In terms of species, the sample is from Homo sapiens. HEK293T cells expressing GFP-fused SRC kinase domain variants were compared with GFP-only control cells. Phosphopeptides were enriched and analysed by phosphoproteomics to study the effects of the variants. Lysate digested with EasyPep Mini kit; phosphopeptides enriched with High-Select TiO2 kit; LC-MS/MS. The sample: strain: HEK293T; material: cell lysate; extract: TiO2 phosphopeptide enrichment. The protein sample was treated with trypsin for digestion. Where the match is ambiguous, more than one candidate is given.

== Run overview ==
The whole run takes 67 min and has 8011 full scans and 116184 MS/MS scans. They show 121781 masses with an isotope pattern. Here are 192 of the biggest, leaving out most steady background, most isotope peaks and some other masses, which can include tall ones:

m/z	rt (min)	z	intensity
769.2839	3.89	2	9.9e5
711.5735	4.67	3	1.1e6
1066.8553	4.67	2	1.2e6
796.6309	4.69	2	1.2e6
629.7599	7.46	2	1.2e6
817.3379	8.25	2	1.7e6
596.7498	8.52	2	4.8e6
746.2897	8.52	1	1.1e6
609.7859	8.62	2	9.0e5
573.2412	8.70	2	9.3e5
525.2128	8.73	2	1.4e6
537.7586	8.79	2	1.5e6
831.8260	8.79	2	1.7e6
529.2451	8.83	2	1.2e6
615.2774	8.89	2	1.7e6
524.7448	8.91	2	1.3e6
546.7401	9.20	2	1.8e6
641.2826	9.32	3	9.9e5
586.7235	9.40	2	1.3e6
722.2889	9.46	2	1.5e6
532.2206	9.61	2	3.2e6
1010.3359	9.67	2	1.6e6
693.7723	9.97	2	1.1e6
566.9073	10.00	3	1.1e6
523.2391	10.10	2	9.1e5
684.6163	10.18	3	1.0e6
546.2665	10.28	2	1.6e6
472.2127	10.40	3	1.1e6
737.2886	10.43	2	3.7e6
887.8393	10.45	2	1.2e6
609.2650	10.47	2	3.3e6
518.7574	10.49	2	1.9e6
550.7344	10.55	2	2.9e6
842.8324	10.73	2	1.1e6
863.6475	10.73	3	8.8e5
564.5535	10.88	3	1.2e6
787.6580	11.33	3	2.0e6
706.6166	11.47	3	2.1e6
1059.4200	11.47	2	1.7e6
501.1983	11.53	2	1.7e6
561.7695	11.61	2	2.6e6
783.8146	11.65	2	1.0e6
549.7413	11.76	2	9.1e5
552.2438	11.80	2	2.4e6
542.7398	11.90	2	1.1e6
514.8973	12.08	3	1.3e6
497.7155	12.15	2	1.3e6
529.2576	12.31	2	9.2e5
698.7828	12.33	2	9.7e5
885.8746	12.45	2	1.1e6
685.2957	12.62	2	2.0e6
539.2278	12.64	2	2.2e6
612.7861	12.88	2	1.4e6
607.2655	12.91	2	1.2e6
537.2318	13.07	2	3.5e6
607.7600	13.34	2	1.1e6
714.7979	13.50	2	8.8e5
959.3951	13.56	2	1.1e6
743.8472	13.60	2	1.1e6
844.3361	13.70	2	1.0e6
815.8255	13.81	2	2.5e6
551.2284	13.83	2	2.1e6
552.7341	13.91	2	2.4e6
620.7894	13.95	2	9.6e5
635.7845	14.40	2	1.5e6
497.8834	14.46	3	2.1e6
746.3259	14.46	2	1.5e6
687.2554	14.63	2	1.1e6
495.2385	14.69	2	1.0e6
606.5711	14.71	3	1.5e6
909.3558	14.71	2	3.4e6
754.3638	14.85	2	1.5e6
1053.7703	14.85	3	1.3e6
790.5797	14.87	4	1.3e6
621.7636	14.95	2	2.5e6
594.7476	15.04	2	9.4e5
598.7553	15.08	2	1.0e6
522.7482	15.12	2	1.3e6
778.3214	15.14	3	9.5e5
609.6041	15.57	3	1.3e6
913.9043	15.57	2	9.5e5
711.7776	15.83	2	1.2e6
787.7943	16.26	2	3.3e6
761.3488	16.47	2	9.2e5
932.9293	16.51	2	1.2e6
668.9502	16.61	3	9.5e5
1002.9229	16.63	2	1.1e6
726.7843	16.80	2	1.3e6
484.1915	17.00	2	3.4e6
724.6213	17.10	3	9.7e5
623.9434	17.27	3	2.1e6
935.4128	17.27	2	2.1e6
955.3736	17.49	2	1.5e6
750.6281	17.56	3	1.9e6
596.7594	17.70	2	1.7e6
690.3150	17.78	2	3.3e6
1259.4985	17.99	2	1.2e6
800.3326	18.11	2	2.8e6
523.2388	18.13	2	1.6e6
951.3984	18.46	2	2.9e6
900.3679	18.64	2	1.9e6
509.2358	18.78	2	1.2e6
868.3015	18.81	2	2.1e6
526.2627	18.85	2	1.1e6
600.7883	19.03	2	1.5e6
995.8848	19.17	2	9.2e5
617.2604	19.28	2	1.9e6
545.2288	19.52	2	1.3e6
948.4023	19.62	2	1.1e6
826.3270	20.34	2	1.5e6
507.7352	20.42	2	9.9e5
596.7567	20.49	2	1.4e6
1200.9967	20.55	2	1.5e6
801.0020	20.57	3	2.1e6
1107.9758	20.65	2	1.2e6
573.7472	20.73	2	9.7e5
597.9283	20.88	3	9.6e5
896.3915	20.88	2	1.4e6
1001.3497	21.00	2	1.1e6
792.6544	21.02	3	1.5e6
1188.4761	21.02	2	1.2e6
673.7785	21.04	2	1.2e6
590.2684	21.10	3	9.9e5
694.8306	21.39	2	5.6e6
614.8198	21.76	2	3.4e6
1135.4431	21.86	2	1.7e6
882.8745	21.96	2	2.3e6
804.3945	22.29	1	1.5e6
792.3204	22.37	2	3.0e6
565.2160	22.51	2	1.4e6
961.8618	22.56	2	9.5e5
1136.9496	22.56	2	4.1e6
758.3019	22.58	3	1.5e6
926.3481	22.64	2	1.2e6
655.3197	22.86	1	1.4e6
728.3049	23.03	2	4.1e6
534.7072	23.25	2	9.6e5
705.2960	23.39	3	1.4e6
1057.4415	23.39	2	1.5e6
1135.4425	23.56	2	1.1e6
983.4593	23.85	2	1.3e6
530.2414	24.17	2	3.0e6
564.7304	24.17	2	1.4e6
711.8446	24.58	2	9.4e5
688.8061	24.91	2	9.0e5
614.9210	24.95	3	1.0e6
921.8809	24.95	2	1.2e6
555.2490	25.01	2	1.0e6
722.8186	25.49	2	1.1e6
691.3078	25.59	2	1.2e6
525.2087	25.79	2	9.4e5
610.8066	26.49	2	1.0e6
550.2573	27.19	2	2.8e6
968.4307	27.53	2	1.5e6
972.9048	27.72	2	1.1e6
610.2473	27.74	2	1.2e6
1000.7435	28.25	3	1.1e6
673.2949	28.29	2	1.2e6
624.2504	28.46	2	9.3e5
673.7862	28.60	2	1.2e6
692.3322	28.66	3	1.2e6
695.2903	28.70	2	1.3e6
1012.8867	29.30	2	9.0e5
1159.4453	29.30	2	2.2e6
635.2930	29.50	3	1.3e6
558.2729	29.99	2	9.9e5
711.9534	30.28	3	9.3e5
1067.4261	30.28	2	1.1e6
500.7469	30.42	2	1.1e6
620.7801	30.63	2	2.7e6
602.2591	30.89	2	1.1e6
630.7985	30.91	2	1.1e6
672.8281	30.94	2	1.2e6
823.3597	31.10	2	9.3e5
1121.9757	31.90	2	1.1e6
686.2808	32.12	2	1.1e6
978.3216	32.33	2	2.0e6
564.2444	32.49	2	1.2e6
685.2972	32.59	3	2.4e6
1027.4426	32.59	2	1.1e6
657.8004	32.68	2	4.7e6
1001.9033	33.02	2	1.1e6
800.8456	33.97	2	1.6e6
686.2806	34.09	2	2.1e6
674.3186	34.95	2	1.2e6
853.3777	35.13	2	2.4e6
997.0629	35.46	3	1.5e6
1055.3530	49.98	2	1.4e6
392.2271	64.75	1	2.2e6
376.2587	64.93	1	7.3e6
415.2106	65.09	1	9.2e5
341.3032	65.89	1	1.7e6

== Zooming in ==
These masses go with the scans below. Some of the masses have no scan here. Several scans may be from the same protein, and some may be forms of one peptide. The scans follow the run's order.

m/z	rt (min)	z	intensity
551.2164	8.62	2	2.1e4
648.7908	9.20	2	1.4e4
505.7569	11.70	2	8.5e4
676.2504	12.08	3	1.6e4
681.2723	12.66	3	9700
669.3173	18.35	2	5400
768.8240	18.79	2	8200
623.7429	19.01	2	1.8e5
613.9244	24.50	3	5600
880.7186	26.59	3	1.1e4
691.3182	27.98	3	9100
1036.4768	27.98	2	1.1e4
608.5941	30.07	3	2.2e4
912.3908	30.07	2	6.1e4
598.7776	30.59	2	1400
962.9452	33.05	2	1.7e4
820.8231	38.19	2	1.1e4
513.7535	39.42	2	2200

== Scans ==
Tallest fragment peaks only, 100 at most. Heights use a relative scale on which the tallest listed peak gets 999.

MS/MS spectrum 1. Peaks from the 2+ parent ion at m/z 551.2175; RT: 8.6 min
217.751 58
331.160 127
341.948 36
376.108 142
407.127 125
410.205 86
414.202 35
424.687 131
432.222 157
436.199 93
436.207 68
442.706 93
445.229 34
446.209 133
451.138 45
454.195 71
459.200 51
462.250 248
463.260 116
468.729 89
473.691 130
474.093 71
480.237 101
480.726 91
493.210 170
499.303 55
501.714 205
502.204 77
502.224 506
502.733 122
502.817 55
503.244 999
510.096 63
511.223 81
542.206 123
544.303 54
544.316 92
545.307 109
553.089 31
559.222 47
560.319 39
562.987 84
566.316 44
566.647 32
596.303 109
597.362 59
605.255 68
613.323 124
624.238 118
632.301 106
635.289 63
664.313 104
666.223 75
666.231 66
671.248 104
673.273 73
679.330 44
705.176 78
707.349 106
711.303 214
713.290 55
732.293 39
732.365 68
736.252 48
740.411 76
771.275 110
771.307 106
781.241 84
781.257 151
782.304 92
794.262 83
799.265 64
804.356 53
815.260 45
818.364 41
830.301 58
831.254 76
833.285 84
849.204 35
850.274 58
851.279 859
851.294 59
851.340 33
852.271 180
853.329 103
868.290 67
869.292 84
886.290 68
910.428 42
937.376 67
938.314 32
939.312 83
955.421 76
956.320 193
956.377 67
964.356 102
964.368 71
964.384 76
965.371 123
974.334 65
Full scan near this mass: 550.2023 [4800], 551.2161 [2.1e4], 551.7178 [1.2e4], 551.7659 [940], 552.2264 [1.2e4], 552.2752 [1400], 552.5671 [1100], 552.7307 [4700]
Assignments:
436.207  y4
794.262  y6 +Y[Phospho]D
851.279  y7 +G
964.368  y8 +I
666.231  b5
781.257  b6 +D
868.290  b7 +S
850.274  b7-H2O
502.224  parent-H3PO4^2+
474.093  Y[Phospho]DD internal
Best candidate: HIGY[Phospho]DDSSK, probability 0.99
From: S-adenosylmethionine synthase isoform type-2 (MAT2A, P31153)

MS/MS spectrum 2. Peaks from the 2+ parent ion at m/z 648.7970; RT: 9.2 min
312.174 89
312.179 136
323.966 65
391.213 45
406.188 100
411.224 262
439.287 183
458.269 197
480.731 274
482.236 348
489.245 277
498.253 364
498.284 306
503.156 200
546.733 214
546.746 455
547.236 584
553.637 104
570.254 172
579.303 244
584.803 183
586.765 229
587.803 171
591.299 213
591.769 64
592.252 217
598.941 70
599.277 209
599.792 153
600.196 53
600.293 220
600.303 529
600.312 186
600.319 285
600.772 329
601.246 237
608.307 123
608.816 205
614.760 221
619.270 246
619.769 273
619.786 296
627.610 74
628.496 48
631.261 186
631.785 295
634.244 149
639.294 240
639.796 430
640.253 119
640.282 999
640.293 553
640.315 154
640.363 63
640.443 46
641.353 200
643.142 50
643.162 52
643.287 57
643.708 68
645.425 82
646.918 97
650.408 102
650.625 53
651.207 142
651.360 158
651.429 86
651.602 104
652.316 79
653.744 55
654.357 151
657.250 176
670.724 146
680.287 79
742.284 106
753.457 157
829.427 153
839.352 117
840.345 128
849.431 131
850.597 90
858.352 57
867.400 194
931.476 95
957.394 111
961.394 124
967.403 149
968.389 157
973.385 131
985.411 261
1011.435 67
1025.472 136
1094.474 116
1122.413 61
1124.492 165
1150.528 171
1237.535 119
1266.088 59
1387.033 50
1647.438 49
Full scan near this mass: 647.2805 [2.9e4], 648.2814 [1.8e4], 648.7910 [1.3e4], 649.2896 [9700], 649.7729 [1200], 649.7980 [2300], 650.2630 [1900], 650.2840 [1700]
Assignments: -
Best candidate: no reliable match

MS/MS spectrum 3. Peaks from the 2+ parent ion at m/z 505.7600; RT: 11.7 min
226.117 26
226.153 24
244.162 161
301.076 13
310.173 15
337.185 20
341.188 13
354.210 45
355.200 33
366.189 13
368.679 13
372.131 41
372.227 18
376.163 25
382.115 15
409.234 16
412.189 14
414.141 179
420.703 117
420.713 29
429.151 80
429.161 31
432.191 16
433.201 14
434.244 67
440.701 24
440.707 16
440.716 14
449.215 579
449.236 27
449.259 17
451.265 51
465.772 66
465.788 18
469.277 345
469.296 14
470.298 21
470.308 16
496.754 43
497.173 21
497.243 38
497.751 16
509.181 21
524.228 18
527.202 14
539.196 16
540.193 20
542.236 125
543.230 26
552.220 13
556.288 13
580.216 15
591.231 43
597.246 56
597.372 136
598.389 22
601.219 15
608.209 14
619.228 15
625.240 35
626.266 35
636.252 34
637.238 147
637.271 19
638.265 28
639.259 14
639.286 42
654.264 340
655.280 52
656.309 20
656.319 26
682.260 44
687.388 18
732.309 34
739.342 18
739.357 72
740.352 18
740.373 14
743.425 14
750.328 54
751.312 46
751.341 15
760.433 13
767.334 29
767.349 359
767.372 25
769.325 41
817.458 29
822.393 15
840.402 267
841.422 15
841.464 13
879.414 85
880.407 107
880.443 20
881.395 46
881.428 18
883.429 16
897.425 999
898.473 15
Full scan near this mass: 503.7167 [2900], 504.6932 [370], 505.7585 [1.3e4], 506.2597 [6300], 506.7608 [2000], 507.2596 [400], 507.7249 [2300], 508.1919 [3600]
Assignments:
244.162  y2 +PK
372.227  y3 +Q
469.277  y4 +P
597.372  y5 +K
840.402  y6 +Y[Phospho]
420.703  y6^2+
897.425  y7 +G
449.215  y7^2+
414.141  b3 +IGY[Phospho]
542.236  b4 +K
639.286  b5 +P
767.349  b6 +Q
226.153  y2-H2O
354.210  y3-H2O
355.200  y3-NH3
451.265  y4-H2O
412.189  y6-NH3^2+
880.407  y7-NH3
440.701  y7-NH3^2+
524.228  b4-H2O
750.328  b6-NH3
739.357  a6
496.754  parent-H2O^2+
497.243  parent-NH3^2+
226.117  PQ internal
372.131  Y[Phospho]K internal
429.151  GY[Phospho]K internal
597.246  Y[Phospho]KPQ internal
Best candidate: IGY[Phospho]KPQPK, probability 0.99
From: Anaphase-promoting complex subunit CDC26 (CDC26, Q8NHZ8)

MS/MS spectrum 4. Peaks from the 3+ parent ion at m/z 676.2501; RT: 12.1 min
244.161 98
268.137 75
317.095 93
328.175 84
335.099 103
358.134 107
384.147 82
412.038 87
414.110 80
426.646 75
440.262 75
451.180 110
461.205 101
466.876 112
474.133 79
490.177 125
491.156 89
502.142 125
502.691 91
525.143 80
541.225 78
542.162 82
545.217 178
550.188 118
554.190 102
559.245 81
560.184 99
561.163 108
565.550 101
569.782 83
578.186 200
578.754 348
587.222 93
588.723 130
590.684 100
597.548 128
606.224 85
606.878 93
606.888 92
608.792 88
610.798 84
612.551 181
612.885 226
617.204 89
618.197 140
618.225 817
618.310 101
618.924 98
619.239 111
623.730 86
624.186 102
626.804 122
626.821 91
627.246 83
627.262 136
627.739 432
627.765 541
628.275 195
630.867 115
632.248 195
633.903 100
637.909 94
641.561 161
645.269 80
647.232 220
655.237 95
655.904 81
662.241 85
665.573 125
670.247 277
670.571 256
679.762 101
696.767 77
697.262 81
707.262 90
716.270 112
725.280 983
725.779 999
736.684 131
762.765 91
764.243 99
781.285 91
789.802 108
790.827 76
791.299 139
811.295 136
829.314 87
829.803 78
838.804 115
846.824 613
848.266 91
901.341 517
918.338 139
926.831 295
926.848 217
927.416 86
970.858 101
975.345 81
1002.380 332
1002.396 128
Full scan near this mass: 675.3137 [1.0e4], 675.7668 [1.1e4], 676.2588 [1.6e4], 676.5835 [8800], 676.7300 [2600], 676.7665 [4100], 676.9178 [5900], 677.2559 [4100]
Assignments:
901.341  y6
451.180  y6^2+
1002.380  y7 +T
545.217  y8^2+ +S
588.723  y9^2+ +S
632.248  y10^2+ +S
696.767  y11^2+ +E
725.280  y12^2+ +G
789.802  y13^2+ +E
846.824  y14^2+ +N
926.831  y15^2+ +C[Carbamidomethyl]
618.225  y15^3+
335.099  b3 +SSC[Carbamidomethyl]
578.186  b5 +NE
764.243  b7 +GE
623.730  y10-NH3^2+
716.270  y12-H2O^2+
781.285  y13-NH3^2+
918.338  y15-NH3^2+
317.095  b3-H2O
560.184  b5-H2O
561.163  b5-NH3
617.204  b6-H2O
670.247  parent-H2O^3+
670.571  parent-NH3^3+
491.156  SC[Carbamidomethyl]NE internal
697.262  y11^2+ isotope
725.779  y12^2+ isotope
Best candidate: SSC[Carbamidomethyl]NEGESSSTSY[Phospho]MHQR, probability 0.99
From: MAX gene-associated protein (MGA, Q8IWI9)

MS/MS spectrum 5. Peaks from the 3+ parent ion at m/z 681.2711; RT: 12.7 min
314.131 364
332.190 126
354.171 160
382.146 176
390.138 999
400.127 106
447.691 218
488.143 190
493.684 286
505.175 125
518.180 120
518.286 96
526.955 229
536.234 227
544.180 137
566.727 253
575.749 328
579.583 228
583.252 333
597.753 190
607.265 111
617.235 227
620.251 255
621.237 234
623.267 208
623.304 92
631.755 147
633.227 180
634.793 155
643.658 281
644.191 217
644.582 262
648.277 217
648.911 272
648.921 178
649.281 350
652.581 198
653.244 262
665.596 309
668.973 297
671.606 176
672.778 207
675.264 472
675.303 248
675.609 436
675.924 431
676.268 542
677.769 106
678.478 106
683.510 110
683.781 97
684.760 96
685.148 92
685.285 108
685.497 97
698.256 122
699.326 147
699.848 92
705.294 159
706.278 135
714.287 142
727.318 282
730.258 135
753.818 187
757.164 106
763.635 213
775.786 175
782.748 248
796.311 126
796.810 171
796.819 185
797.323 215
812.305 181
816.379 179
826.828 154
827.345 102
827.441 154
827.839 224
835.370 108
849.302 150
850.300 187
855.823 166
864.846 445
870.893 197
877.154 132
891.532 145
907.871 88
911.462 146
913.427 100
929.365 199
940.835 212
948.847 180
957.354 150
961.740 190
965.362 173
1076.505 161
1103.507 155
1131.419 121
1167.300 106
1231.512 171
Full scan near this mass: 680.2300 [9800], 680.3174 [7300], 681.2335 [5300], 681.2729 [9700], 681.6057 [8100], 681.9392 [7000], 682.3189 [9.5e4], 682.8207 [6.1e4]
Assignments:
390.138  y2 +Y[Phospho]K
505.175  y3 +D
633.227  y4 +Q
849.302  y6 +TD
493.684  y7^2+ +H
672.778  y11^2+
796.311  y13^2+ +SC[Carbamidomethyl]
864.846  y14^2+ +H
929.365  y15^2+ +E
648.921  y16^3+ +S
314.131  b3 +PSE
698.256  b6 +HSC[Carbamidomethyl]
705.294  b13^2+
826.828  b15^2+ +QD
488.143  y3-NH3
730.258  y5-H2O
855.823  y14-H2O^2+
447.691  b8-H2O^2+
675.264  parent-H2O^3+
796.810  y13^2+ isotope
796.819  y13^2+ isotope
797.323  y13^2+ 2nd isotope
Best candidate: PSEHSC[Carbamidomethyl]ITGSHTDQDY[Phospho]K, probability 0.99
From: MAX gene-associated protein (MGA, Q8IWI9)

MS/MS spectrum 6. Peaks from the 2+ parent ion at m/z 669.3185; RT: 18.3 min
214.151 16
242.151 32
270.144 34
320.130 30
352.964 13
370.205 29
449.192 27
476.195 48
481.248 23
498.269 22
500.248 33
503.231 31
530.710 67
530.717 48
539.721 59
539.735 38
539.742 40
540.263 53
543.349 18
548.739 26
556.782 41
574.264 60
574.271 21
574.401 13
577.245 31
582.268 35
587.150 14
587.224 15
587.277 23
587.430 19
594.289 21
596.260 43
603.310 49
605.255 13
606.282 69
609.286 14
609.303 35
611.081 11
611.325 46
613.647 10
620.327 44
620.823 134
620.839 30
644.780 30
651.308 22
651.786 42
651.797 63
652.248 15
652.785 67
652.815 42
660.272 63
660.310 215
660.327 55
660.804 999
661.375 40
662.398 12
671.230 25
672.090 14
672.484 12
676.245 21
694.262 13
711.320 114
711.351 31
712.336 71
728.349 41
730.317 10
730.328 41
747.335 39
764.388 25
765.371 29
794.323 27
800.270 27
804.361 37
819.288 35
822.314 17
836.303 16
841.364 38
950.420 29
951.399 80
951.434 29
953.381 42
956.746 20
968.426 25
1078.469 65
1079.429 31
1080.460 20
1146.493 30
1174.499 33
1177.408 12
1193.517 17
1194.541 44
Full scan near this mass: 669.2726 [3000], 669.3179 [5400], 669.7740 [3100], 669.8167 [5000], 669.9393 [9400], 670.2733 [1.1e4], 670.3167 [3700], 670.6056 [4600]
Assignments:
503.231  y3 +Y[Phospho]LK
574.264  y4 +A
711.320  y5 +H
968.426  y7 +QE
548.739  y8^2+ +Q
242.151  b2 +QL
370.205  b3 +Q
498.269  b4 +Q
539.721  b8^2+
596.260  b9^2+ +L
950.420  y7-H2O
951.399  y7-NH3
476.195  y7-NH3^2+
1078.469  y8-H2O
539.742  y8-H2O^2+
481.248  b4-NH3
609.303  b5-H2O
747.335  b6-NH3
530.717  b8-H2O^2+
1174.499  b9-NH3
214.151  a2
620.327  parent-H3PO4^2+
660.310  parent-H2O^2+
660.804  parent-NH3^2+
Best candidate: QLQQEHAY[Phospho]LK, probability 0.99
From: Misshapen-like kinase 1 (MINK1, Q8N4C8)

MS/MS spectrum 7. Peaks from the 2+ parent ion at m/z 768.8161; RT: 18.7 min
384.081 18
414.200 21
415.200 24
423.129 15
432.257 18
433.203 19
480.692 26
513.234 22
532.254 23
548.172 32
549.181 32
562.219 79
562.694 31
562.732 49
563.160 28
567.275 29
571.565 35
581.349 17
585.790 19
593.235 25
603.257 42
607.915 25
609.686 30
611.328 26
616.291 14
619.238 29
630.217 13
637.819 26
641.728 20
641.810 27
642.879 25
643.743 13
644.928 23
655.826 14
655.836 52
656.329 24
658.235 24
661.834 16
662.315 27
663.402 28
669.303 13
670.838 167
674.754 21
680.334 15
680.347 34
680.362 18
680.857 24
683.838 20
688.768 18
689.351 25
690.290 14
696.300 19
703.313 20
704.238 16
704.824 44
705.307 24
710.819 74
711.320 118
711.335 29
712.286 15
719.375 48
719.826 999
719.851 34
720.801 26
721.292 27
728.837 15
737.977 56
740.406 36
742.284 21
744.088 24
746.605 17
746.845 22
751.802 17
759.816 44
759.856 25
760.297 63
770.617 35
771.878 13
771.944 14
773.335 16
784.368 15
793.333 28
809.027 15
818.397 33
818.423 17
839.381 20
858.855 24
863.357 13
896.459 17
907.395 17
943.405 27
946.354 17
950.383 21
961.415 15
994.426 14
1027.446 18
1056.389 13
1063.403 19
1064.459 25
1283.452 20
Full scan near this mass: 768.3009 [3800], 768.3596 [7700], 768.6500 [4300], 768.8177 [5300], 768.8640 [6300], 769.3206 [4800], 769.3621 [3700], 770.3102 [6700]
Assignments:
630.217  y5
562.219  y9^2+
414.200  b4
740.406  b7 +GLR
907.395  b8 +S[Phospho]
994.426  b9 +S
532.254  y5-H3PO4
513.234  y9-H3PO4^2+
674.754  y11-H2O^2+
567.275  b6-NH3
896.459  b9-H3PO4
719.826  parent-H3PO4^2+
759.816  parent-H2O^2+
760.297  parent-NH3^2+
Best candidate: GLQDGLRS[Phospho]SS[Phospho]NSR, probability 0.40; alternatively GLQDGLRS[Phospho]SSNS[Phospho]R, probability 0.35
These differ only in where the modification sits.
From: Guanine nucleotide-binding protein-like 1 (GNL1, P36915), if the peptide is right

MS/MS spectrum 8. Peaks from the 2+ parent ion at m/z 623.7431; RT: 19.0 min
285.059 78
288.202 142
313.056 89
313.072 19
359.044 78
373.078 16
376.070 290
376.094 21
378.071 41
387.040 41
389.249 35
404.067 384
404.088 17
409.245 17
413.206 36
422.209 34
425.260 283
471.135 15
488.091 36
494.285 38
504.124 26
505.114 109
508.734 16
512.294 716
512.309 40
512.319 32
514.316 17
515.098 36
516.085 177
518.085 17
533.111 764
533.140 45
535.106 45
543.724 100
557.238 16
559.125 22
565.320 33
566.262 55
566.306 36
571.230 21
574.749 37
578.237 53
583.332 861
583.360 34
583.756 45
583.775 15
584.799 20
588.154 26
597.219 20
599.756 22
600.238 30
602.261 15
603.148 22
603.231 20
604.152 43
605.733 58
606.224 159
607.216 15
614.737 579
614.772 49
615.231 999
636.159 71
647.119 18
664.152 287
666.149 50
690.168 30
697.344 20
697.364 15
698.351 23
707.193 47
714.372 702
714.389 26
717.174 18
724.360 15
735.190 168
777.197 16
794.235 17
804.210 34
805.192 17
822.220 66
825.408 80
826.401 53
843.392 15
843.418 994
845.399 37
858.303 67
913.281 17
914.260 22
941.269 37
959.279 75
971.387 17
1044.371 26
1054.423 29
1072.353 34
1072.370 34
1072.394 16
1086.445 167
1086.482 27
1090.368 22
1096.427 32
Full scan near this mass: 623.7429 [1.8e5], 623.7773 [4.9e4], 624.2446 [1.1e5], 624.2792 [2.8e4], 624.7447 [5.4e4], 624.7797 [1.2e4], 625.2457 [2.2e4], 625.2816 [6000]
Assignments:
288.202  y2 +LR
425.260  y3 +H
512.294  y4 +S
583.332  y5 +A
714.372  y6 +M
843.418  y7 +E
422.209  y7^2+
1086.445  y8 +Y[Phospho]
543.724  y8^2+
404.067  b2 +C[Carbamidomethyl]Y[Phospho]
533.111  b3 +E
664.152  b4 +M
735.190  b5 +A
822.220  b6 +S
959.279  b7 +H
1072.370  b8 +L
494.285  y4-H2O
565.320  y5-H2O
566.306  y5-NH3
697.344  y6-NH3
825.408  y7-H2O
413.206  y7-H2O^2+
515.098  b3-H2O
717.174  b5-H2O
804.210  b6-H2O
941.269  b7-H2O
471.135  b7-H2O^2+
376.070  a2
505.114  a3
636.159  a4
707.193  a5
1044.371  a8
574.749  parent-H3PO4^2+
614.737  parent-H2O^2+
615.231  parent-NH3^2+
373.078  Y[Phospho]E internal
Best candidate: C[Carbamidomethyl]Y[Phospho]EMASHLR, probability 0.99
From: Profilin-1 (PFN1, P07737)

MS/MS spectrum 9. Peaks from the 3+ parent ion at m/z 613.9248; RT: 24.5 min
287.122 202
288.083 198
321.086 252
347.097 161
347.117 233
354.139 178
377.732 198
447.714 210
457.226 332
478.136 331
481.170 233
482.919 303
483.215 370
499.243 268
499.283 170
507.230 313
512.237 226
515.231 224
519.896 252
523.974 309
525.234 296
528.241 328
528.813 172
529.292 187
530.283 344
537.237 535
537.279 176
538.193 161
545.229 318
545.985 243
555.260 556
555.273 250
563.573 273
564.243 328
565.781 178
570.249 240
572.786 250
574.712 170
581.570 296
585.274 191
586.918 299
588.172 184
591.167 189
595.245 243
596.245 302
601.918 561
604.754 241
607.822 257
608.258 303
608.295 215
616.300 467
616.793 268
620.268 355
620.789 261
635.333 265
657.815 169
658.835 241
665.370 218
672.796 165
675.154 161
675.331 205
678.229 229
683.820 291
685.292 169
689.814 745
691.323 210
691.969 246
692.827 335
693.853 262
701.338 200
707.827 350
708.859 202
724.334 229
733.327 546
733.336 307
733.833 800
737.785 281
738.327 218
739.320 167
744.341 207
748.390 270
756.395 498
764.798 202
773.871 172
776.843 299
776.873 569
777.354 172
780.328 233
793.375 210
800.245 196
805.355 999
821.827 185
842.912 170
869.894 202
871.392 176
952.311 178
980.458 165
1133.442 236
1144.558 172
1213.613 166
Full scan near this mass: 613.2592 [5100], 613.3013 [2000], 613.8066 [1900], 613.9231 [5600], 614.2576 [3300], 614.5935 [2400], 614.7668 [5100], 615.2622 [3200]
Assignments:
499.283  y5
377.732  y7^2+ +VR
499.243  y8^2+ +Y[Phospho]
1144.558  y9 +F
572.786  y9^2+
616.300  y10^2+ +S
689.814  y11^2+ +M[Oxidation]
733.327  y12^2+ +S
776.843  y13^2+ +S
805.355  y14^2+ +G
537.237  y14^3+
288.083  b3 +DDG
980.458  y8-NH3
657.815  y11-CH4SO^2+
724.334  y12-H2O^2+
591.167  b6-H2O
608.258  parent-NH3^3+
733.833  y12^2+ isotope
Best candidate: DDGSSM[Oxidation]SFY[Phospho]VRPSPAK, probability 0.99
From: Telomeric repeat-binding factor 2-interacting protein 1 (TERF2IP, Q9NYB0)

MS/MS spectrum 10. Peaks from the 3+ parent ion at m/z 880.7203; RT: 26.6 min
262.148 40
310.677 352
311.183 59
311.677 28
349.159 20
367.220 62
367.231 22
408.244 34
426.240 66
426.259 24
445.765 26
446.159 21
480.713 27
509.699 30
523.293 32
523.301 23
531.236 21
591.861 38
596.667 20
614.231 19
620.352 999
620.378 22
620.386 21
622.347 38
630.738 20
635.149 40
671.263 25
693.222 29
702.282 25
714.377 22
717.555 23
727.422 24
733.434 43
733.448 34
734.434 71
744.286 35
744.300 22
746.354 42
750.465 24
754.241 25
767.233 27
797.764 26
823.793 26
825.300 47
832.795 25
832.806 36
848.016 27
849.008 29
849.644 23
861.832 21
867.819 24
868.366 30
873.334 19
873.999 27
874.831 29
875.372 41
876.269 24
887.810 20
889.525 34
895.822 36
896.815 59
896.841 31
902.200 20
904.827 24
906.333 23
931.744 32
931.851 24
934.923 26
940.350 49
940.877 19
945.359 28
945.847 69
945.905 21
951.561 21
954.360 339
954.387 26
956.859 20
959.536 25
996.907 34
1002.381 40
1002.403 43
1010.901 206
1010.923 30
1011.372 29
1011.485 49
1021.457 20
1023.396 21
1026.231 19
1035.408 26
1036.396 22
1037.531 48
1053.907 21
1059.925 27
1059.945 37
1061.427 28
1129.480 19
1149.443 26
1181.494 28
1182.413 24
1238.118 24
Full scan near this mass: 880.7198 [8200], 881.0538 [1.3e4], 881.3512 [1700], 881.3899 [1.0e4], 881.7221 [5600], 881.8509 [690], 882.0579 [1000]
Assignments:
426.240  y4
523.301  y5 +P
262.148  y5^2+
620.352  y6 +P
310.677  y6^2+
733.434  y7 +I
367.220  y7^2+
889.525  y9 +GV
746.354  y14^2+
1035.408  b10
1149.443  b11 +N
832.795  b15^2+
904.827  b17^2+ +SG
954.360  b18^2+ +V
1010.901  b19^2+ +I
311.183  y3-H2O
408.244  y8-NH3^2+
959.536  y10-NH3
349.159  b4-H2O
630.738  b12-NH3^2+
702.282  b14-H2O^2+
823.793  b15-H2O^2+
895.822  b17-H2O^2+
945.359  b18-H2O^2+
945.847  b18-NH3^2+
1002.381  b19-NH3^2+
Best candidate: HAASYSSDSENQGSY[Phospho]SGVIPPPPGR, probability 0.80; alternatively HAASYSSDSENQGS[Phospho]YSGVIPPPPGR, probability 0.05
These differ only in where the modification sits.
From: RalBP1-associated Eps domain-containing protein 1 (REPS1, Q96D71)

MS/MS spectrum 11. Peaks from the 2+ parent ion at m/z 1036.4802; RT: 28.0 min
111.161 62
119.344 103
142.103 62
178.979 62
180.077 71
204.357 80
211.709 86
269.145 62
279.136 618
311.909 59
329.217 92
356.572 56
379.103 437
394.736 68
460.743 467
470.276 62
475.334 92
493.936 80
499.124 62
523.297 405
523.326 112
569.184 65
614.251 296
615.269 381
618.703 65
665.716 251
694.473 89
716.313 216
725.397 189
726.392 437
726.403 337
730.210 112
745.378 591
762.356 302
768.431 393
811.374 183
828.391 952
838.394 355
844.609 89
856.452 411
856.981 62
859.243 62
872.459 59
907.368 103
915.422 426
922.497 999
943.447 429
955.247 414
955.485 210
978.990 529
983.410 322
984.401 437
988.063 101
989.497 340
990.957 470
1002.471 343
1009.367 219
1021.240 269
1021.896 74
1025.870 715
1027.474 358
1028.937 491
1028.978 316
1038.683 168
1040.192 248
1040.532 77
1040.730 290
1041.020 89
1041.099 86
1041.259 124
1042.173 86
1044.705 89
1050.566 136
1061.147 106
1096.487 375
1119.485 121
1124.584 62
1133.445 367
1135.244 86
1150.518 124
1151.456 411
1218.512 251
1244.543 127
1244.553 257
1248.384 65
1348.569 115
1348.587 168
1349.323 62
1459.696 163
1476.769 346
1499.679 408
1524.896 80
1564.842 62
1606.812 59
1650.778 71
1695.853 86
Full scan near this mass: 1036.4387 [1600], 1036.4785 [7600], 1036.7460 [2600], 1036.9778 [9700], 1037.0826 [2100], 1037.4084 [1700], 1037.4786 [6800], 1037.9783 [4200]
Assignments:
725.397  y6
955.485  y8 +TE
1244.553  y10 +C[Carbamidomethyl]E
828.391  b6
1218.512  b9 +C[Carbamidomethyl]ET
907.368  y14-NH3^2+
811.374  b6-NH3
1027.474  parent-H2O^2+
Best candidate: KLEY[Phospho]TIC[Carbamidomethyl]ETEPEQPVR, probability 0.90
From: MAX gene-associated protein (MGA, Q8IWI9)

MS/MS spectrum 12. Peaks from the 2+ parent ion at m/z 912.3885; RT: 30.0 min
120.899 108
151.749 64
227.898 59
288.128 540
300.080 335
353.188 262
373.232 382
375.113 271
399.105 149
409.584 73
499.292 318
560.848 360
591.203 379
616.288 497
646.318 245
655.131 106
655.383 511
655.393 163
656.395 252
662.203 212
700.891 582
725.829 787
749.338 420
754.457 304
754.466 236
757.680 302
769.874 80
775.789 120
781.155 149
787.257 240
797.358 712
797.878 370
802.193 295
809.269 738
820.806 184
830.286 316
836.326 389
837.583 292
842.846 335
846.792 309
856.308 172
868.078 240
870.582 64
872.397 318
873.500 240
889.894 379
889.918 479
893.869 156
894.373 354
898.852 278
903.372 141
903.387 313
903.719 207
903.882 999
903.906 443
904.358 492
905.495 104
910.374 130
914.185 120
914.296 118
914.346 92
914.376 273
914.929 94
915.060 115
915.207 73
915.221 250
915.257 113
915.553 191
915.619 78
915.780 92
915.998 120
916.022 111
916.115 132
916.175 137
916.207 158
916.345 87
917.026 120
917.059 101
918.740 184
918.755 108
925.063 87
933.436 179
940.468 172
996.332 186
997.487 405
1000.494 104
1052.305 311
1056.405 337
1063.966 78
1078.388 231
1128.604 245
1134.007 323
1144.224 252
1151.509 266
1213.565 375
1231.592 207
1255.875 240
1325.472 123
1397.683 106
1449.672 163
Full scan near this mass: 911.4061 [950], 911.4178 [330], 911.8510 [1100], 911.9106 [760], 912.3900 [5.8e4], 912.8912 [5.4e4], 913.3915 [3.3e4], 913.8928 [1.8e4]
Relative to scan 9, this peptide measures about 15.99 Da lighter. Recurring here: that scan's y5 and y10^2+. Shifted by that mass, divided by the ion's charge: scan 9's y14^2+ to 797.358.
Assignments:
499.292  y5
655.393  y6 +R
754.457  y7 +V
997.487  y8 +Y[Phospho]
1231.592  y10 +SF
616.288  y10^2+
1449.672  y12 +SM
797.358  y14^2+ +GS
375.113  b4
1325.472  b11
1213.565  y10-H2O
662.203  b7-H2O
809.269  b8-H2O
1052.305  b9-H2O
903.387  parent-H2O^2+
903.882  parent-NH3^2+
Best candidate: DDGSSMSFY[Phospho]VRPSPAK, probability 0.90
From: Telomeric repeat-binding factor 2-interacting protein 1 (TERF2IP, Q9NYB0)

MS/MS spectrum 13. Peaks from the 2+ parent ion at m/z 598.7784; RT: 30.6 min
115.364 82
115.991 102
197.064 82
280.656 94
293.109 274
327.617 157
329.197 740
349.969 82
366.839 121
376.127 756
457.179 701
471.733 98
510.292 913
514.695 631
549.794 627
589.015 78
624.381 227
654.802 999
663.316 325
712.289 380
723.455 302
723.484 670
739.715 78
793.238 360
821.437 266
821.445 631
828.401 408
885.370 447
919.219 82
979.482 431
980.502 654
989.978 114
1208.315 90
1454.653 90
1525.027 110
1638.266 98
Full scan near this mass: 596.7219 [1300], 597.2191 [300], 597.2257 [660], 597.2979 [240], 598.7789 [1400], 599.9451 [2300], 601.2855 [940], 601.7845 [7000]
Assignments:
329.197  y3 +GPR
821.437  y7
979.482  y9 +GT
376.127  b4
624.381  y6-H3PO4
723.455  y7-H3PO4
457.179  b5-H2O
549.794  parent-H3PO4^2+
Best candidate: GC[Carbamidomethyl]GTVLLS[Phospho]GPR, probability 0.90
From: Large ribosomal subunit protein eL18 (RPL18, Q07020)

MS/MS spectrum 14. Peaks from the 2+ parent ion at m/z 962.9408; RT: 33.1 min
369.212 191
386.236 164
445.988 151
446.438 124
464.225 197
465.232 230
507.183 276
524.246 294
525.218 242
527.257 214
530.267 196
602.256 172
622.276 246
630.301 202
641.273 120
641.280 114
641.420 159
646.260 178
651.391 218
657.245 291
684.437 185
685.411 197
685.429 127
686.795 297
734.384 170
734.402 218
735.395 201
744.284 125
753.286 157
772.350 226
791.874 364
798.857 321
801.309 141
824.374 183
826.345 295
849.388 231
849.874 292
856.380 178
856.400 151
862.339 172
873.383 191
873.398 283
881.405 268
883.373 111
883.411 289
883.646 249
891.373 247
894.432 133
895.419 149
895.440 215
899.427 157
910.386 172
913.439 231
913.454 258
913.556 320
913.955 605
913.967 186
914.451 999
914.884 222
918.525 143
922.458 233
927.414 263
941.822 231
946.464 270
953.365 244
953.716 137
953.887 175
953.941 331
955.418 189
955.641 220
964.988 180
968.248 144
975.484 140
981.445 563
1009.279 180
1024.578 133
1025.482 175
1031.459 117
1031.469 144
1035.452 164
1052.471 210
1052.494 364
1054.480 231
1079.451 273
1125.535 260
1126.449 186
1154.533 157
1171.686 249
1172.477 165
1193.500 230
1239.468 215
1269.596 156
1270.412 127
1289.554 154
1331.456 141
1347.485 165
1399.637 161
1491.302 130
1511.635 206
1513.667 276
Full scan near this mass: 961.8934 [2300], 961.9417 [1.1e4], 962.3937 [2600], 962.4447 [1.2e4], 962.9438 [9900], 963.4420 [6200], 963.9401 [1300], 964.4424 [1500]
Assignments:
524.246  y4
734.384  y6 +PL
894.432  y7 +C[Carbamidomethyl]
981.445  y8 +S
1052.494  y9 +A
1511.635  y13
849.388  y15^2+ +VS
772.350  b7
873.398  b8 +T
1031.459  b10 +AS
1035.452  y9-NH3
641.280  b6-NH3
856.380  b8-NH3
927.414  b9-NH3
913.955  parent-H3PO4^2+
953.941  parent-H2O^2+
914.451  parent-H3PO4^2+ isotope
Best candidate: LNVSDENTASC[Carbamidomethyl]PLS[Phospho]PIK, probability 0.99
From: Isoform 3 of Ligand-dependent nuclear receptor corepressor-like protein (LCORL, Q8N3X6-3)

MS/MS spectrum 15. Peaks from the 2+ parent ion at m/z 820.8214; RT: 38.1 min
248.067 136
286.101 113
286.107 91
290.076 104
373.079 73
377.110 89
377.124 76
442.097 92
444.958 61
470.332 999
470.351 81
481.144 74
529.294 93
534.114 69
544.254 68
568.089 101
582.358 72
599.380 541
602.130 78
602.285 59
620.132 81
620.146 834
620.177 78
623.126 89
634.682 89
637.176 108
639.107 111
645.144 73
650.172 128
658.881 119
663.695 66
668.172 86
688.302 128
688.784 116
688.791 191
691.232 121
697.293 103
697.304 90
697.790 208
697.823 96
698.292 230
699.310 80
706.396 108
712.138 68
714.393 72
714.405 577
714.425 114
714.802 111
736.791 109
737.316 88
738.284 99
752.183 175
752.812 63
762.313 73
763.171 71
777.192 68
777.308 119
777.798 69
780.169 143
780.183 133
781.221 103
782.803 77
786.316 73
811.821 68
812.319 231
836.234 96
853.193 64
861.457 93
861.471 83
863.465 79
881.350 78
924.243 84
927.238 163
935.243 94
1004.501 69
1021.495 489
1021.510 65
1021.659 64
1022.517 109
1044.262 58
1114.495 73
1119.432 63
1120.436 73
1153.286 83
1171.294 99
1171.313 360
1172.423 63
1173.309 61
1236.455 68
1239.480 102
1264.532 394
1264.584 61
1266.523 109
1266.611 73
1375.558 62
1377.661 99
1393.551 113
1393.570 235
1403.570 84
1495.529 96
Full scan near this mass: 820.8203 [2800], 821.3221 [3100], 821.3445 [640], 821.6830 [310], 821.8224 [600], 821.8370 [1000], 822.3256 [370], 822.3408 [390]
Assignments:
470.332  y4
599.380  y5 +E
714.405  y6 +D
861.471  y7 +F
1021.510  y8 +C[Carbamidomethyl]
1264.532  y9 +Y[Phospho]
1393.570  y10 +E
697.293  y10^2+
777.308  y11^2+ +C[Carbamidomethyl]
248.067  b2 +SC[Carbamidomethyl]
377.110  b3 +E
620.146  b4 +Y[Phospho]
780.169  b5 +C[Carbamidomethyl]
927.238  b6 +F
1171.313  b8 +DE
582.358  y5-NH3
1375.558  y10-H2O
688.784  y10-NH3^2+
602.130  b4-H2O
1153.286  b8-H2O
752.183  a5
811.821  parent-H2O^2+
812.319  parent-NH3^2+
373.079  EY[Phospho] internal
Best candidate: SC[Carbamidomethyl]EY[Phospho]C[Carbamidomethyl]FDEPLLK, probability 0.99
From: Serine/threonine-protein kinase Chk2 (CHEK2, O96017)

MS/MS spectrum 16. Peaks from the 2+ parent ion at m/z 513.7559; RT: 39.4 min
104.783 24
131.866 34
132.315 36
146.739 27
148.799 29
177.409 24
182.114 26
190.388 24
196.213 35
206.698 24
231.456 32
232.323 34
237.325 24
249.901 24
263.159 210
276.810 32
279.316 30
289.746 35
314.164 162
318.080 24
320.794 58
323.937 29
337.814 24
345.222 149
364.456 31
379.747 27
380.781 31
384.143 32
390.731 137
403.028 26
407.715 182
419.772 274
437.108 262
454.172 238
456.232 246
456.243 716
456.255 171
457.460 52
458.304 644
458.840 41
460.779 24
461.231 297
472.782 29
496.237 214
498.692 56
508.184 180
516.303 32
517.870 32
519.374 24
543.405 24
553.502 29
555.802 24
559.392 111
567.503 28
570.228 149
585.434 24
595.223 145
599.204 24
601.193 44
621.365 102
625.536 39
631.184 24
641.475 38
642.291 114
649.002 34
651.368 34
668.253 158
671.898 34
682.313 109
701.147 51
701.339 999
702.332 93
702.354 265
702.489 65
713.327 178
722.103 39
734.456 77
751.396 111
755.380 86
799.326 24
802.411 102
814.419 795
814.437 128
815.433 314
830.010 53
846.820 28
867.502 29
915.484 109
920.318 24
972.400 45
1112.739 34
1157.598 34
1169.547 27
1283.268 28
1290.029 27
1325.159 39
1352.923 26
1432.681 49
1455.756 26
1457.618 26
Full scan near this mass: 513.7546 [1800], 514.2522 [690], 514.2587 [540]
Assignments:
345.222  y3 +GLR
458.304  y4 +I
701.339  y5 +Y[Phospho]
814.419  y6 +L
407.715  y6^2+
456.243  y7^2+ +P
454.172  PLY[Phospho] internal
Best candidate: DPLY[Phospho]IGLR, probability 0.99
From: NADP-dependent malic enzyme (ME1, P48163)

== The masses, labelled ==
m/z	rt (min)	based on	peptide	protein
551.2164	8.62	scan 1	HIGY[Phospho]DDSSK	MAT2A
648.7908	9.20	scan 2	unknown	-
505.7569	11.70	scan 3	IGY[Phospho]KPQPK	CDC26
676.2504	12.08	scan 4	SSC[Carbamidomethyl]NEGESSSTSY[Phospho]MHQR	MGA
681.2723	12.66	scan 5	PSEHSC[Carbamidomethyl]ITGSHTDQDY[Phospho]K	MGA
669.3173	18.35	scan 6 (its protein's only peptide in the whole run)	QLQQEHAY[Phospho]LK	MINK1 (rests on one peptide)
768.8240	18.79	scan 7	GLQDGLRS[Phospho]SS[Phospho]NSR (only a guess)	GNL1, if the peptide is right
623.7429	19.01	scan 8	C[Carbamidomethyl]Y[Phospho]EMASHLR	PFN1
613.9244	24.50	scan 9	DDGSSM[Oxidation]SFY[Phospho]VRPSPAK	TERF2IP
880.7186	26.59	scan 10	HAASYSSDSENQGSY[Phospho]SGVIPPPPGR (site uncertain)	REPS1
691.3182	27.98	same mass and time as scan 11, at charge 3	KLEY[Phospho]TIC[Carbamidomethyl]ETEPEQPVR	MGA
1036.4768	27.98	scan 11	KLEY[Phospho]TIC[Carbamidomethyl]ETEPEQPVR	MGA
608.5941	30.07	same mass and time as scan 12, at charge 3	DDGSSMSFY[Phospho]VRPSPAK	TERF2IP
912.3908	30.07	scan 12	DDGSSMSFY[Phospho]VRPSPAK	TERF2IP
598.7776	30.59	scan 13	GC[Carbamidomethyl]GTVLLS[Phospho]GPR	RPL18
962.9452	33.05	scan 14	LNVSDENTASC[Carbamidomethyl]PLS[Phospho]PIK	LCORL
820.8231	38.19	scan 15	SC[Carbamidomethyl]EY[Phospho]C[Carbamidomethyl]FDEPLLK	CHEK2
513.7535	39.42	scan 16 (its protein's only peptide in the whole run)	DPLY[Phospho]IGLR	ME1 (rests on one peptide)

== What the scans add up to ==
- Scans 4, 5 and 11: 3 peptides of MAX gene-associated protein (MGA, Q8IWI9). These scans cover residues 1140-1155, 1311-1327 and 2047-2063 of its 3065 residues.